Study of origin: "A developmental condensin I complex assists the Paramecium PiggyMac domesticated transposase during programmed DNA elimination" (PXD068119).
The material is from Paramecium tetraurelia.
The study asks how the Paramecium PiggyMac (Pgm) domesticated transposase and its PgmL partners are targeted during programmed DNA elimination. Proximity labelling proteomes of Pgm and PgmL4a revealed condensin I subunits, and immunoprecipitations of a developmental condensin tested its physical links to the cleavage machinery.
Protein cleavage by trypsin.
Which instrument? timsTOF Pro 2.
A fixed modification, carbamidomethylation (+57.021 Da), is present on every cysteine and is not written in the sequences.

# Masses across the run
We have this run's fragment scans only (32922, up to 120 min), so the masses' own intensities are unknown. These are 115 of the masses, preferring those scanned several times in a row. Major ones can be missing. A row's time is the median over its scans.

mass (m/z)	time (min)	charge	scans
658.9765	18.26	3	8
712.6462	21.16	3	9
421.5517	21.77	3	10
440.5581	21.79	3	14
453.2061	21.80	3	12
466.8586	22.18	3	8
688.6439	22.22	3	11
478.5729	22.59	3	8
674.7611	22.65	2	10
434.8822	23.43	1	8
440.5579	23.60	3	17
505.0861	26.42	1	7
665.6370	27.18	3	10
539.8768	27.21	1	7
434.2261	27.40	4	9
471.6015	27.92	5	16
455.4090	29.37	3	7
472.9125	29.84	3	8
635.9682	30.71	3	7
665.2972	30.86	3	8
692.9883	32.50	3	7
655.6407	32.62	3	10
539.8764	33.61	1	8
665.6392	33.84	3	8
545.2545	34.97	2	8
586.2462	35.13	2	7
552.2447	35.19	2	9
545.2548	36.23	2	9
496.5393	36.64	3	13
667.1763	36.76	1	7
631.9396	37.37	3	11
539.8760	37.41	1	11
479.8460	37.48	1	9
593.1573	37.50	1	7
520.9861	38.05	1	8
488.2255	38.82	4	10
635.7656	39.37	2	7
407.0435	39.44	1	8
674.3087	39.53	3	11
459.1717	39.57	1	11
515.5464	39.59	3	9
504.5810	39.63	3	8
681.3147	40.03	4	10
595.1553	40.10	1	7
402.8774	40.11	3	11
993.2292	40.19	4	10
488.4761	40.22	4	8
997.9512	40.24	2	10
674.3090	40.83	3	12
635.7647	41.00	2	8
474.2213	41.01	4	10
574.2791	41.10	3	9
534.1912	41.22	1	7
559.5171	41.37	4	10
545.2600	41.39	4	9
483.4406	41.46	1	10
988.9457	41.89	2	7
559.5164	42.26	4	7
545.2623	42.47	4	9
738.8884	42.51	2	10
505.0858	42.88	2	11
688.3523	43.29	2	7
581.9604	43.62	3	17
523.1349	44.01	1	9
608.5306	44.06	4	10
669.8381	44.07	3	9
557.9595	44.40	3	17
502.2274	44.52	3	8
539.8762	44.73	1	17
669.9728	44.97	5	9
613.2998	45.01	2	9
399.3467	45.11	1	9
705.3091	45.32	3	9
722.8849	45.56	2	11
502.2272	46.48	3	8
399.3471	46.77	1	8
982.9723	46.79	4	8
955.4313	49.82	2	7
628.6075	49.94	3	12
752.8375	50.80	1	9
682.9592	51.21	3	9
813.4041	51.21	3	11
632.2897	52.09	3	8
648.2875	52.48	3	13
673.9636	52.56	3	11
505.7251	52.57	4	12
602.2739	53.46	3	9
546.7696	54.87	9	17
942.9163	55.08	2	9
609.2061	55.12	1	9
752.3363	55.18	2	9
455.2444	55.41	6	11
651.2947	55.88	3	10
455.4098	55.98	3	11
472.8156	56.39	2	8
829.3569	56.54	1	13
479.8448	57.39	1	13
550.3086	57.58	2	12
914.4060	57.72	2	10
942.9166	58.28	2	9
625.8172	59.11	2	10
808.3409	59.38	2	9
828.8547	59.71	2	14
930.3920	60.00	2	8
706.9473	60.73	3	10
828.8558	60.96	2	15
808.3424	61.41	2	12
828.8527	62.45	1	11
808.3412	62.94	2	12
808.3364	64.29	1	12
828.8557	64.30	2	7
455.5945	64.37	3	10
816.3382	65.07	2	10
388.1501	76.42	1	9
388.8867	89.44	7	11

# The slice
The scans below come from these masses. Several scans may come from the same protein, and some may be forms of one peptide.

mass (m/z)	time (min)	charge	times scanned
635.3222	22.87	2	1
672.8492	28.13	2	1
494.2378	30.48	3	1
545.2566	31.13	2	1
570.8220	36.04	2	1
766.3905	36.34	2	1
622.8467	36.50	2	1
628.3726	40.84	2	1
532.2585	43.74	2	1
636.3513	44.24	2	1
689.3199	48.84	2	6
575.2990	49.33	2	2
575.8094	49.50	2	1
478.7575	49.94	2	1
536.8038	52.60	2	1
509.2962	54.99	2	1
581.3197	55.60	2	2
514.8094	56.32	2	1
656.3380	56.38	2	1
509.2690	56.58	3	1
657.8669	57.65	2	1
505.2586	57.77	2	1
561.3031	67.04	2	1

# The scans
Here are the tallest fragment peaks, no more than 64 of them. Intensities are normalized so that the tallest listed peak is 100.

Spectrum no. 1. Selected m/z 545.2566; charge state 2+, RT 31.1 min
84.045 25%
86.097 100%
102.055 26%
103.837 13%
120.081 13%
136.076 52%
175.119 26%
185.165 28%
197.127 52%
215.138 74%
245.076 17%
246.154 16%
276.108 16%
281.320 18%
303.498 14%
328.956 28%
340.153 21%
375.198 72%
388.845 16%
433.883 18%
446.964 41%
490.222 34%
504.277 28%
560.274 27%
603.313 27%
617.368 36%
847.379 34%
Peptide call: EIDELDAER
Assignment confidence: 0.99
Close rivals: none
Peaks accounted for: 175.119 y1; 375.198 y3; 490.222 y4; 603.313 y5; 847.379 y7; 340.153 b3-H2O; 102.055 a1; 215.138 a2; 245.076 internal-DE; 84.045 imm(E-H2O); 86.097 imm(L/I)

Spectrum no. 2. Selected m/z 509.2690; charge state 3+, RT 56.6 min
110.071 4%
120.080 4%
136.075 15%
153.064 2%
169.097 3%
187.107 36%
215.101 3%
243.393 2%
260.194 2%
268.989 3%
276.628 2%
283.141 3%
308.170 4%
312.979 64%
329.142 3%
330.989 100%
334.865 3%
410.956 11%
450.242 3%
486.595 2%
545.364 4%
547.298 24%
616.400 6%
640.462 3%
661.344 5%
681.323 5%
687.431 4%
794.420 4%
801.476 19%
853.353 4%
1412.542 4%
Peptide call: LGHPEFLANPFQR
Assignment confidence: 0.99
Close rivals: none
Peaks accounted for: 450.242 y3; 547.298 y4; 661.344 y5; 308.170 b3; 681.323 b6; 794.420 b7; 110.071 imm(H); 120.080 imm(F)

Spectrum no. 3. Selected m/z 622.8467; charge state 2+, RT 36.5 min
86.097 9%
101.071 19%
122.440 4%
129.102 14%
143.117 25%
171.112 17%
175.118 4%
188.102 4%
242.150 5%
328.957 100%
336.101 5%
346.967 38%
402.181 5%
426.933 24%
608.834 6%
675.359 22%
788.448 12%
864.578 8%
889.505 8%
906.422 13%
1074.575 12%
Peptide call: AVANTLSSSLGPK
Assignment confidence: 0.90
Close rivals: none
Peaks accounted for: 675.359 y7; 788.448 y8; 889.505 y9; 1074.575 y11; 171.112 b2; 242.150 b3; 129.102 y1-H2O; 143.117 a2; 86.097 imm(L/I)

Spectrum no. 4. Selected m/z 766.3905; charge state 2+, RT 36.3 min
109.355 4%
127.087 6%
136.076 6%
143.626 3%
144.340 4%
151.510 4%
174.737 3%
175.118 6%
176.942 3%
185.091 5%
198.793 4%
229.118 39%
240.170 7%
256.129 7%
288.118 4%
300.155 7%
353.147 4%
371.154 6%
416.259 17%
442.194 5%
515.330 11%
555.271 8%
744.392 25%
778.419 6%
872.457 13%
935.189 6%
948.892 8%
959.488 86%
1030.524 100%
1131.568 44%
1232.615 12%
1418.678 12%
Peptide call: IDATTASQNDVLQR
Assignment confidence: 0.99
Close rivals: none
Peaks accounted for: 175.118 y1; 416.259 y3; 515.330 y4; 744.392 y6; 872.457 y7; 959.488 y8; 1030.524 y9; 1131.568 y10; 1232.615 y11; 1418.678 y13; 229.118 b2; 300.155 b3; 555.271 b6-H2O; 288.118 internal-DAT

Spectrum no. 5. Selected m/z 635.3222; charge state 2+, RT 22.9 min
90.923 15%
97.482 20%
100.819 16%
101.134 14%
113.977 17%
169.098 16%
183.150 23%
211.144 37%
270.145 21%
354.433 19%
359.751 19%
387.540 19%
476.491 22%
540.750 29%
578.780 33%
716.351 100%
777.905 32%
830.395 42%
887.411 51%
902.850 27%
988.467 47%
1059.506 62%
Peptide call: LPATGNPCGVQR
Assignment confidence: 0.99
Close rivals: none
Peaks accounted for: 716.351 y6; 830.395 y7; 887.411 y8; 988.467 y9; 1059.506 y10; 578.780 y11++; 211.144 b2; 183.150 a2; 169.098 internal-PA; 270.145 internal-PAT

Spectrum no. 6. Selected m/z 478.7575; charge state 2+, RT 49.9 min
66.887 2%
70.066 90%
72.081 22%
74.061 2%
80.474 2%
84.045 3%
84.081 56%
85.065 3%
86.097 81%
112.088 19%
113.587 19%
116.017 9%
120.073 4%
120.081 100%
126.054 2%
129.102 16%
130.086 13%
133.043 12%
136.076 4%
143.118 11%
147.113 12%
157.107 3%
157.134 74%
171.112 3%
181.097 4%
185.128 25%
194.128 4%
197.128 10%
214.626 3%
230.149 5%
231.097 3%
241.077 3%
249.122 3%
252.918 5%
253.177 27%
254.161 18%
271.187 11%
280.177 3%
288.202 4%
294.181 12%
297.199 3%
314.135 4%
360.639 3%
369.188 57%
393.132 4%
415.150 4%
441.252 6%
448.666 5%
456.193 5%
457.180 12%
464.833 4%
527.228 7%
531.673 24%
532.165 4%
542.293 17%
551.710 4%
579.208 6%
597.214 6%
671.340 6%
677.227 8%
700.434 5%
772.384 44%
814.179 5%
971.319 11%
Peptide call: ALTETFFK
Assignment confidence: 0.99
Close rivals: none
Peaks accounted for: 147.113 y1; 294.181 y2; 441.252 y3; 542.293 y4; 671.340 y5; 772.384 y6; 185.128 b2; 129.102 y1-H2O; 130.086 y1-NH3; 157.134 a2; 231.097 internal-TE; 249.122 internal-TF; 74.061 imm(T); 84.045 imm(E-H2O); 84.081 imm(K-NH3); 86.097 imm(L/I); 120.081 imm(F)

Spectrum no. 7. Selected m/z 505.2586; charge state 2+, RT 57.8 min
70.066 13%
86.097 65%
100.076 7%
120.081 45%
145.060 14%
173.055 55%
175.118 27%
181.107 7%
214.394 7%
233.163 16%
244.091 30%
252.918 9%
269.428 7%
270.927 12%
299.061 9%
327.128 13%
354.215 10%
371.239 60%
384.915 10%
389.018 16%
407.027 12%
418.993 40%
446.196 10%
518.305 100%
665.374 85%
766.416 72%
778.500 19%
Peptide call: DGATFFPVR
Assignment confidence: 0.99
Close rivals: none
Peaks accounted for: 175.118 y1; 371.239 y3; 518.305 y4; 665.374 y5; 766.416 y6; 173.055 b2; 244.091 b3; 354.215 y3-NH3; 327.128 b4-H2O; 145.060 a2; 70.066 imm(P); 120.081 imm(F)

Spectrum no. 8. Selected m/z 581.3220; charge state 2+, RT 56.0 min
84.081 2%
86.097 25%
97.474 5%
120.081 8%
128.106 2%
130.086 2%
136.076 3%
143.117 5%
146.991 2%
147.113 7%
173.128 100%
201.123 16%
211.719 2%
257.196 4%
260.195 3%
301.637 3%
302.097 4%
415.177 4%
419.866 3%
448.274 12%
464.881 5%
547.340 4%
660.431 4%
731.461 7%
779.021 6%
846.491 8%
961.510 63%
Peptide call: SIDDALVSTIK
Assignment confidence: 0.99
Close rivals: none
Peaks accounted for: 147.113 y1; 260.195 y2; 448.274 y4; 547.340 y5; 660.431 y6; 731.461 y7; 846.491 y8; 961.510 y9; 201.123 b2; 130.086 y1-NH3; 173.128 a2; 302.097 internal-DDA; 415.177 internal-IDDA; 84.081 imm(K-NH3); 86.097 imm(L/I)

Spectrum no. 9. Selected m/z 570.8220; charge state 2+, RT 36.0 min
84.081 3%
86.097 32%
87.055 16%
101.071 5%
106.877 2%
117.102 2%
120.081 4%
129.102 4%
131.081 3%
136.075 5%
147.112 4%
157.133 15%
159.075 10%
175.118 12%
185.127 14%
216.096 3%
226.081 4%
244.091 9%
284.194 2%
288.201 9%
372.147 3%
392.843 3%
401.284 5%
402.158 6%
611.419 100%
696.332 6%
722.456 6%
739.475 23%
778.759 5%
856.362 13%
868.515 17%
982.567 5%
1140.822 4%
Peptide call: ASNEQPIILR
Assignment confidence: 0.99
Close rivals: none
Peaks accounted for: 175.118 y1; 288.201 y2; 401.284 y3; 611.419 y5; 739.475 y6; 868.515 y7; 982.567 y8; 159.075 b2; 402.158 b4; 722.456 y6-NH3; 131.081 a2; 216.096 internal-NE-CO; 226.081 internal-NE-H2O; 244.091 internal-NE; 372.147 internal-NEQ; 86.097 imm(L/I); 87.055 imm(N); 101.071 imm(Q)

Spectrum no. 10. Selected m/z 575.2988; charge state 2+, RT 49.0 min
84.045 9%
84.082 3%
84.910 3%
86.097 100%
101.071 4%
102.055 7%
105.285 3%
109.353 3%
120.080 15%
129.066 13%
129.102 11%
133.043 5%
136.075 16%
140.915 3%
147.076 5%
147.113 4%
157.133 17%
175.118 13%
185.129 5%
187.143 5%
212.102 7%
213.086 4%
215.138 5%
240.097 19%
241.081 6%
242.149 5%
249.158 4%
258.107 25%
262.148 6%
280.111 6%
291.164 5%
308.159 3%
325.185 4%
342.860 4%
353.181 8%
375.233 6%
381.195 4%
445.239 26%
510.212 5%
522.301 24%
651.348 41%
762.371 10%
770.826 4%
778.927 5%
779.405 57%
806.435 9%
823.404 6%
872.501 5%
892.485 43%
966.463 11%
Peptide call: EQIQEFLSR
Assignment confidence: 0.99
Close rivals: none
Peaks accounted for: 175.118 y1; 262.148 y2; 375.233 y3; 522.301 y4; 651.348 y5; 779.405 y6; 892.485 y7; 258.107 b2; 762.371 y6-NH3; 381.195 y6-H2O++; 240.097 b2-H2O; 241.081 b2-NH3; 353.181 b3-H2O; 102.055 a1; 242.149 internal-QI; 84.045 imm(E-H2O); 86.097 imm(L/I); 101.071 imm(Q); 120.080 imm(F)

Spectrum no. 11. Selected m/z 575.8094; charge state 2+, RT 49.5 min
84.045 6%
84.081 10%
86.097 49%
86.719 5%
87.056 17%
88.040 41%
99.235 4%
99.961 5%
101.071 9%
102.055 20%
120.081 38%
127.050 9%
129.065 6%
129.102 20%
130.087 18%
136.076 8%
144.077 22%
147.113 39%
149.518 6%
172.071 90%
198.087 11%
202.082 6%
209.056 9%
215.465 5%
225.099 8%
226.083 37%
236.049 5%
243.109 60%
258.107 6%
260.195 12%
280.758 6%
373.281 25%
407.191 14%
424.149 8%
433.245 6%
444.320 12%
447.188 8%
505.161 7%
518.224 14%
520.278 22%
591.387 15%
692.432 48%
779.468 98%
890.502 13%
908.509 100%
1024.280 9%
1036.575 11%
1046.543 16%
Peptide call: NGAESTFALIK
Assignment confidence: 0.99
Close rivals: none
Peaks accounted for: 147.113 y1; 260.195 y2; 373.281 y3; 444.320 y4; 591.387 y5; 692.432 y6; 779.468 y7; 908.509 y8; 1036.575 y10; 172.071 b2; 243.109 b3; 129.102 y1-H2O; 130.087 y1-NH3; 890.502 y8-H2O; 225.099 b3-H2O; 226.083 b3-NH3; 87.056 a1; 144.077 a2; 101.071 internal-GA-CO; 129.065 internal-GA; 258.107 internal-GAE; 407.191 internal-STFA; 433.245 internal-TFAL; 84.045 imm(E-H2O); 84.081 imm(K-NH3); 86.097 imm(L/I); 102.055 imm(E); 120.081 imm(F)

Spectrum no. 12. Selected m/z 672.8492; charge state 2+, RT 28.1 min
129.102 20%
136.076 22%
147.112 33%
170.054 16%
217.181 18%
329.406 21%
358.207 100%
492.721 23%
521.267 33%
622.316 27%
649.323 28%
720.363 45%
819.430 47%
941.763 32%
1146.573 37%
Peptide call: TPGGNVVAQYPNK
Assignment confidence: 0.99
Close rivals: none
Peaks accounted for: 147.112 y1; 358.207 y3; 521.267 y4; 649.323 y5; 720.363 y6; 819.430 y7; 1146.573 y11; 622.316 y12++; 129.102 y1-H2O; 136.076 imm(Y)

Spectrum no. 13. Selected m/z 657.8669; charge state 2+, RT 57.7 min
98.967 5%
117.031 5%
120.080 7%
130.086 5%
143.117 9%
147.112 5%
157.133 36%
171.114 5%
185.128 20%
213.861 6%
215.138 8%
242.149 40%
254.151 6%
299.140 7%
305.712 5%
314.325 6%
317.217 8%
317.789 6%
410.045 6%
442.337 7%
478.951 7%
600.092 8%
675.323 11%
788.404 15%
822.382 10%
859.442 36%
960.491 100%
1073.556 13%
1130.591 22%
Peptide call: ALGLTAIDQDGLK
Assignment confidence: 0.99
Close rivals: none
Peaks accounted for: 147.112 y1; 317.217 y3; 675.323 y6; 788.404 y7; 859.442 y8; 960.491 y9; 1073.556 y10; 1130.591 y11; 185.128 b2; 242.149 b3; 130.086 y1-NH3; 157.133 a2; 215.138 internal-LT

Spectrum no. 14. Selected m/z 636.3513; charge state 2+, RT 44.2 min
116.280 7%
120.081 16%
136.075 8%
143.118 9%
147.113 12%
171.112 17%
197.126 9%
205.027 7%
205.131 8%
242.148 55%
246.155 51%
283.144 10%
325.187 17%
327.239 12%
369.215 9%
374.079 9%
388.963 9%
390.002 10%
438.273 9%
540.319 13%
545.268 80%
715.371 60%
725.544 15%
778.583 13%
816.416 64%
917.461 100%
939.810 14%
Peptide call: IGALTTGIPSDAR
Assignment confidence: 0.99
Close rivals: none
Peaks accounted for: 246.155 y2; 545.268 y5; 715.371 y7; 816.416 y8; 917.461 y9; 171.112 b2; 242.148 b3; 438.273 b5-H2O; 143.118 a2

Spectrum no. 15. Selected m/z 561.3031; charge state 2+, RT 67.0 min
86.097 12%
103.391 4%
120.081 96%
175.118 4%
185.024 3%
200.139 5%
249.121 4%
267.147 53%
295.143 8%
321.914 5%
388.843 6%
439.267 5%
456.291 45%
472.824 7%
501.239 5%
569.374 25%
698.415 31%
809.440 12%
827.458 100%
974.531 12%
Peptide call: FFEELPALR
Assignment confidence: 0.99
Close rivals: none
Peaks accounted for: 175.118 y1; 456.291 y4; 569.374 y5; 698.415 y6; 827.458 y7; 974.531 y8; 295.143 b2; 439.267 y4-NH3; 809.440 y7-H2O; 267.147 a2; 86.097 imm(L/I); 120.081 imm(F)

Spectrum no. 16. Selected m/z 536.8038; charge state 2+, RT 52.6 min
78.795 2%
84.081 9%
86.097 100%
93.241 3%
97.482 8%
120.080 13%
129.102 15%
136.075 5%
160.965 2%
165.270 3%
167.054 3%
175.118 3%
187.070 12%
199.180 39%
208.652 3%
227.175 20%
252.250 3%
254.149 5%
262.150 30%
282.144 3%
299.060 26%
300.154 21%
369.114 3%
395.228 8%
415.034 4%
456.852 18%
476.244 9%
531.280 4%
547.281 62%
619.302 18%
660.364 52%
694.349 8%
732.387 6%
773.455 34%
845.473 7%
Peptide call: EGILLAVDSR
Assignment confidence: 0.99
Close rivals: none
Peaks accounted for: 175.118 y1; 262.150 y2; 476.244 y4; 547.281 y5; 660.364 y6; 773.455 y7; 187.070 b2; 300.154 b3; 282.144 b3-H2O; 395.228 b4-H2O; 199.180 internal-IL-CO; 227.175 internal-IL; 86.097 imm(L/I)

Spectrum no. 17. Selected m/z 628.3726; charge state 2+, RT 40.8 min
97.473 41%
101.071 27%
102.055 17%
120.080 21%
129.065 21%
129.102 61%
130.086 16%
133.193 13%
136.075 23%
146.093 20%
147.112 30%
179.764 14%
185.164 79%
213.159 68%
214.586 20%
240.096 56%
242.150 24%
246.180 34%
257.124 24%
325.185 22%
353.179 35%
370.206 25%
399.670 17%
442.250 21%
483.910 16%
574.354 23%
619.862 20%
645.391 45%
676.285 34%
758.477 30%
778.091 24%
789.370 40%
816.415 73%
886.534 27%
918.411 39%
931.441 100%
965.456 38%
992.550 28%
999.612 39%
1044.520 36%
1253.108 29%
Peptide call: QQIQLATQVVK
Assignment confidence: 0.99
Close rivals: none
Peaks accounted for: 147.112 y1; 246.180 y2; 574.354 y5; 645.391 y6; 758.477 y7; 886.534 y8; 999.612 y9; 257.124 b2; 370.206 b3; 129.102 y1-H2O; 130.086 y1-NH3; 240.096 b2-NH3; 353.179 b3-NH3; 992.550 b9-H2O; 101.071 a1; 619.862 p-NH3++

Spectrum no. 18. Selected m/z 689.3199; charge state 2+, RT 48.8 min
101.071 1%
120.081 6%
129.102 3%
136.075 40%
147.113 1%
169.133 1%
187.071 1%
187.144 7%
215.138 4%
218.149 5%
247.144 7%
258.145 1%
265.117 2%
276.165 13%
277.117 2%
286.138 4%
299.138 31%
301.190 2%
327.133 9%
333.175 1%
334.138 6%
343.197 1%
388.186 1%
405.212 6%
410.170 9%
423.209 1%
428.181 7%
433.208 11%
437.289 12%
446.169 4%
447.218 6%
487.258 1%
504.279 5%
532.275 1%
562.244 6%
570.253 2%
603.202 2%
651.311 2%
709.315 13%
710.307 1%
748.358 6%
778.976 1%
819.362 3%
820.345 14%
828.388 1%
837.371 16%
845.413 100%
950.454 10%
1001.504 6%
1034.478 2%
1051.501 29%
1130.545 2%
Peptide call: YYTIQFDNDAK
Assignment confidence: 0.99
Close rivals: none
Peaks accounted for: 147.113 y1; 218.149 y2; 333.175 y3; 447.218 y4; 562.244 y5; 709.315 y6; 837.371 y7; 950.454 y8; 1051.501 y9; 327.133 b2; 428.181 b3; 129.102 y1-H2O; 819.362 y7-H2O; 820.345 y7-NH3; 1034.478 y9-NH3; 410.170 b3-H2O; 651.311 b5-H2O; 299.138 a2; 187.071 internal-DA; 187.144 internal-TI-CO; 215.138 internal-TI; 265.117 internal-YT; 343.197 internal-TIQ; 101.071 imm(Q); 120.081 imm(F); 136.075 imm(Y)
Probably mixed in: VFEGVPPPYDTR, 2+, precursor 688.85. Ions: 247.144 b2; 276.165 y2; 433.208 b4; 532.275 b5; 748.358 y6; 845.413 y7; 1001.504 y9; 1130.545 y10

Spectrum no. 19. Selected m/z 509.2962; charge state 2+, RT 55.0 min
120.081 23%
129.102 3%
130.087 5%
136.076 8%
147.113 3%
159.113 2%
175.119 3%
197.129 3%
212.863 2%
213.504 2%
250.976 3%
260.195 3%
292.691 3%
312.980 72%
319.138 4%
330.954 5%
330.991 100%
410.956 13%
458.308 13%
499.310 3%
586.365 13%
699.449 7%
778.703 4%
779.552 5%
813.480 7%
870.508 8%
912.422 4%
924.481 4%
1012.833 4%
Peptide call: FGNLQGILR
Assignment confidence: 0.99
Close rivals: none
Peaks accounted for: 175.119 y1; 458.308 y4; 586.365 y5; 699.449 y6; 813.480 y7; 870.508 y8; 319.138 b3; 120.081 imm(F)

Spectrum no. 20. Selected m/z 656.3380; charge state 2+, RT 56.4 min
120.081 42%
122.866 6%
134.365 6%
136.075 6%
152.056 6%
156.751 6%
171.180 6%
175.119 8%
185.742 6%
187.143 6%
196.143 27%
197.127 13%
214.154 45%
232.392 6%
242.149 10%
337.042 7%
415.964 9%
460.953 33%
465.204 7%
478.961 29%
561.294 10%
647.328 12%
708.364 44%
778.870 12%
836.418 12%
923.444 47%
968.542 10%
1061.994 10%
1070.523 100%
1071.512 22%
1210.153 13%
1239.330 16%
Peptide call: QIFSQFGSIER
Assignment confidence: 0.99
Close rivals: none
Peaks accounted for: 175.119 y1; 561.294 y5; 708.364 y6; 836.418 y7; 923.444 y8; 1070.523 y9; 242.149 b2; 214.154 a2; 647.328 p-H2O++; 120.081 imm(F)

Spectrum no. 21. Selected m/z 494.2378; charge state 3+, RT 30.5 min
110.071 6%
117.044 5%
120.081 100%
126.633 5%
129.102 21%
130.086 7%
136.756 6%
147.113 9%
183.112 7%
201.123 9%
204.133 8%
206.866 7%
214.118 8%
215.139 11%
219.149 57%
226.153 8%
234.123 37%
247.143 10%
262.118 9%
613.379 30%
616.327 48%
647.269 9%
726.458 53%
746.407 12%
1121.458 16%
Peptide call: unidentified

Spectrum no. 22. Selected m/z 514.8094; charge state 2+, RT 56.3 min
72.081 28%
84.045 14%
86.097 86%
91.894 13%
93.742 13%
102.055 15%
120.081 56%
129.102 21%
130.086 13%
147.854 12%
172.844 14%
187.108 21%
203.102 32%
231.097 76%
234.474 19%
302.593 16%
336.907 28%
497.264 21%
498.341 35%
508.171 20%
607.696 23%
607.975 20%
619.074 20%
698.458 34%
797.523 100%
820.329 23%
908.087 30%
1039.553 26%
Peptide call: TEVSLPIIR with an M+1 precursor
Assignment confidence: 0.45
Close rivals: something unlisted [0.55]
Peaks accounted for: 498.341 y4; 698.458 y6; 797.523 y7; 231.097 b2; 203.102 a2; 187.108 internal-VS; 72.081 imm(V); 84.045 imm(E-H2O); 86.097 imm(L/I); 102.055 imm(E)

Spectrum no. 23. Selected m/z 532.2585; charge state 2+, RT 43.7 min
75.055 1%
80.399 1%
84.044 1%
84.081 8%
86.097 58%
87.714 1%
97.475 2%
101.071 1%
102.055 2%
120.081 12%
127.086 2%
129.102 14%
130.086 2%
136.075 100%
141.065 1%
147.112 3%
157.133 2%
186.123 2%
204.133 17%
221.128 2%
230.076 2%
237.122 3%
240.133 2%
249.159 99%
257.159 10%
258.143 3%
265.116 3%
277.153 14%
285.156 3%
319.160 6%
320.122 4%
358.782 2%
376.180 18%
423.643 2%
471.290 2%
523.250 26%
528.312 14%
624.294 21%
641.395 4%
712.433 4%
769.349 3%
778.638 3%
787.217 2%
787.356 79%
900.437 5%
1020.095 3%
Peptide call: YIYTFGDGK
Assignment confidence: 0.99
Close rivals: none
Peaks accounted for: 147.112 y1; 204.133 y2; 319.160 y3; 376.180 y4; 523.250 y5; 624.294 y6; 787.356 y7; 900.437 y8; 277.153 b2; 129.102 y1-H2O; 130.086 y1-NH3; 186.123 y2-H2O; 769.349 y7-H2O; 249.159 a2; 230.076 internal-GDG; 237.122 internal-YT-CO; 265.116 internal-YT; 320.122 internal-FGD; 84.081 imm(K-NH3); 86.097 imm(L/I); 120.081 imm(F); 136.075 imm(Y)

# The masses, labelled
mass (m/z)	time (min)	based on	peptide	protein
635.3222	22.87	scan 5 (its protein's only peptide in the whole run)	LPATGNPCGVQR	cathepsin L (A0DM19) (rests on one peptide)
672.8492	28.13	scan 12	TPGGNVVAQYPNK	a variant or close relative of 60S ribosomal protein L34 (A0C0S7)
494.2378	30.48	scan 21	unlabelled	-
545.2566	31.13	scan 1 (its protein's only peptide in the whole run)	EIDELDAER	Trichocyst matrix protein (A0DLZ2) (rests on one peptide)
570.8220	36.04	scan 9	ASNEQPIILR	Acyl carrier protein (A0C8X9)
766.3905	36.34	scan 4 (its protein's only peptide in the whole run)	IDATTASQNDVLQR	Trichocyst matrix protein (A0D6R4) (rests on one peptide)
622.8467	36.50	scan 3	AVANTLSSSLGPK	a variant or close relative of T-complex protein 1 subunit epsilon (A0D8I9)
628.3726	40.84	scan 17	QQIQLATQVVK	T-complex protein 1 subunit epsilon (A0D8I9)
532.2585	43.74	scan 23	YIYTFGDGK	Pyruvate phosphate dikinase AMP/ATP-binding domain-containing protein (A0DCE1)
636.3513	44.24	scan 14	IGALTTGIPSDAR	Chromosome undetermined scaffold_17, whole genome shotgun sequence (A0CDQ2)
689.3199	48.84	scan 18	YYTIQFDNDAK	a variant or close relative of Profilin (A0EH19)
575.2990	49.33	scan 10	EQIQEFLSR	Polyadenylate-binding protein (A0BN15)
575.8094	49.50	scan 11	NGAESTFALIK	Pyruvate phosphate dikinase AMP/ATP-binding domain-containing protein (A0DCE1)
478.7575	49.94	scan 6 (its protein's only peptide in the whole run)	ALTETFFK	GSPATT00010582001 (or a close relative) (rests on one peptide)
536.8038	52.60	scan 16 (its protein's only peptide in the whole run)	EGILLAVDSR	Proteasome subunit beta (A0CP58) (rests on one peptide)
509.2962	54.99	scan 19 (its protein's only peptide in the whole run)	FGNLQGILR	H-type lectin domain-containing protein (A0E9E8) (rests on one peptide)
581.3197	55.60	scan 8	SIDDALVSTIK	60S ribosomal protein L6 (A0DP72)
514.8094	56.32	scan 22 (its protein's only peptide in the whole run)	TEVSLPIIR with an M+1 precursor (only a guess)	Large ribosomal subunit protein uL4m (A0CQM2), if the peptide is right (rests on one peptide)
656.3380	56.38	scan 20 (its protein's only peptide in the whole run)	QIFSQFGSIER	RRM domain-containing protein (A0E4Y9) (rests on one peptide)
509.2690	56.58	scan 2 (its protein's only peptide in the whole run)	LGHPEFLANPFQR	Transmembrane protein (A0E6Y1) (rests on one peptide)
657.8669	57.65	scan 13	ALGLTAIDQDGLK	Ribosomal protein (A0CRX7)
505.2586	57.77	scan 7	DGATFFPVR	S-adenosylmethionine synthase (A0BJ39)
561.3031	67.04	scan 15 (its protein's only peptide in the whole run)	FFEELPALR	Uncharacterized protein (A0DFH1) (rests on one peptide)

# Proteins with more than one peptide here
- Scans 3 and 17: 2 peptides of T-complex protein 1 subunit epsilon (GSPATT00014302001, A0D8I9) or of its close relatives.
- Scans 11 and 23: 2 peptides of Pyruvate phosphate dikinase AMP/ATP-binding domain-containing protein (GSPATT00015586001, A0DCE1). These scans cover residues 4-12 and 57-67 of its 434 residues.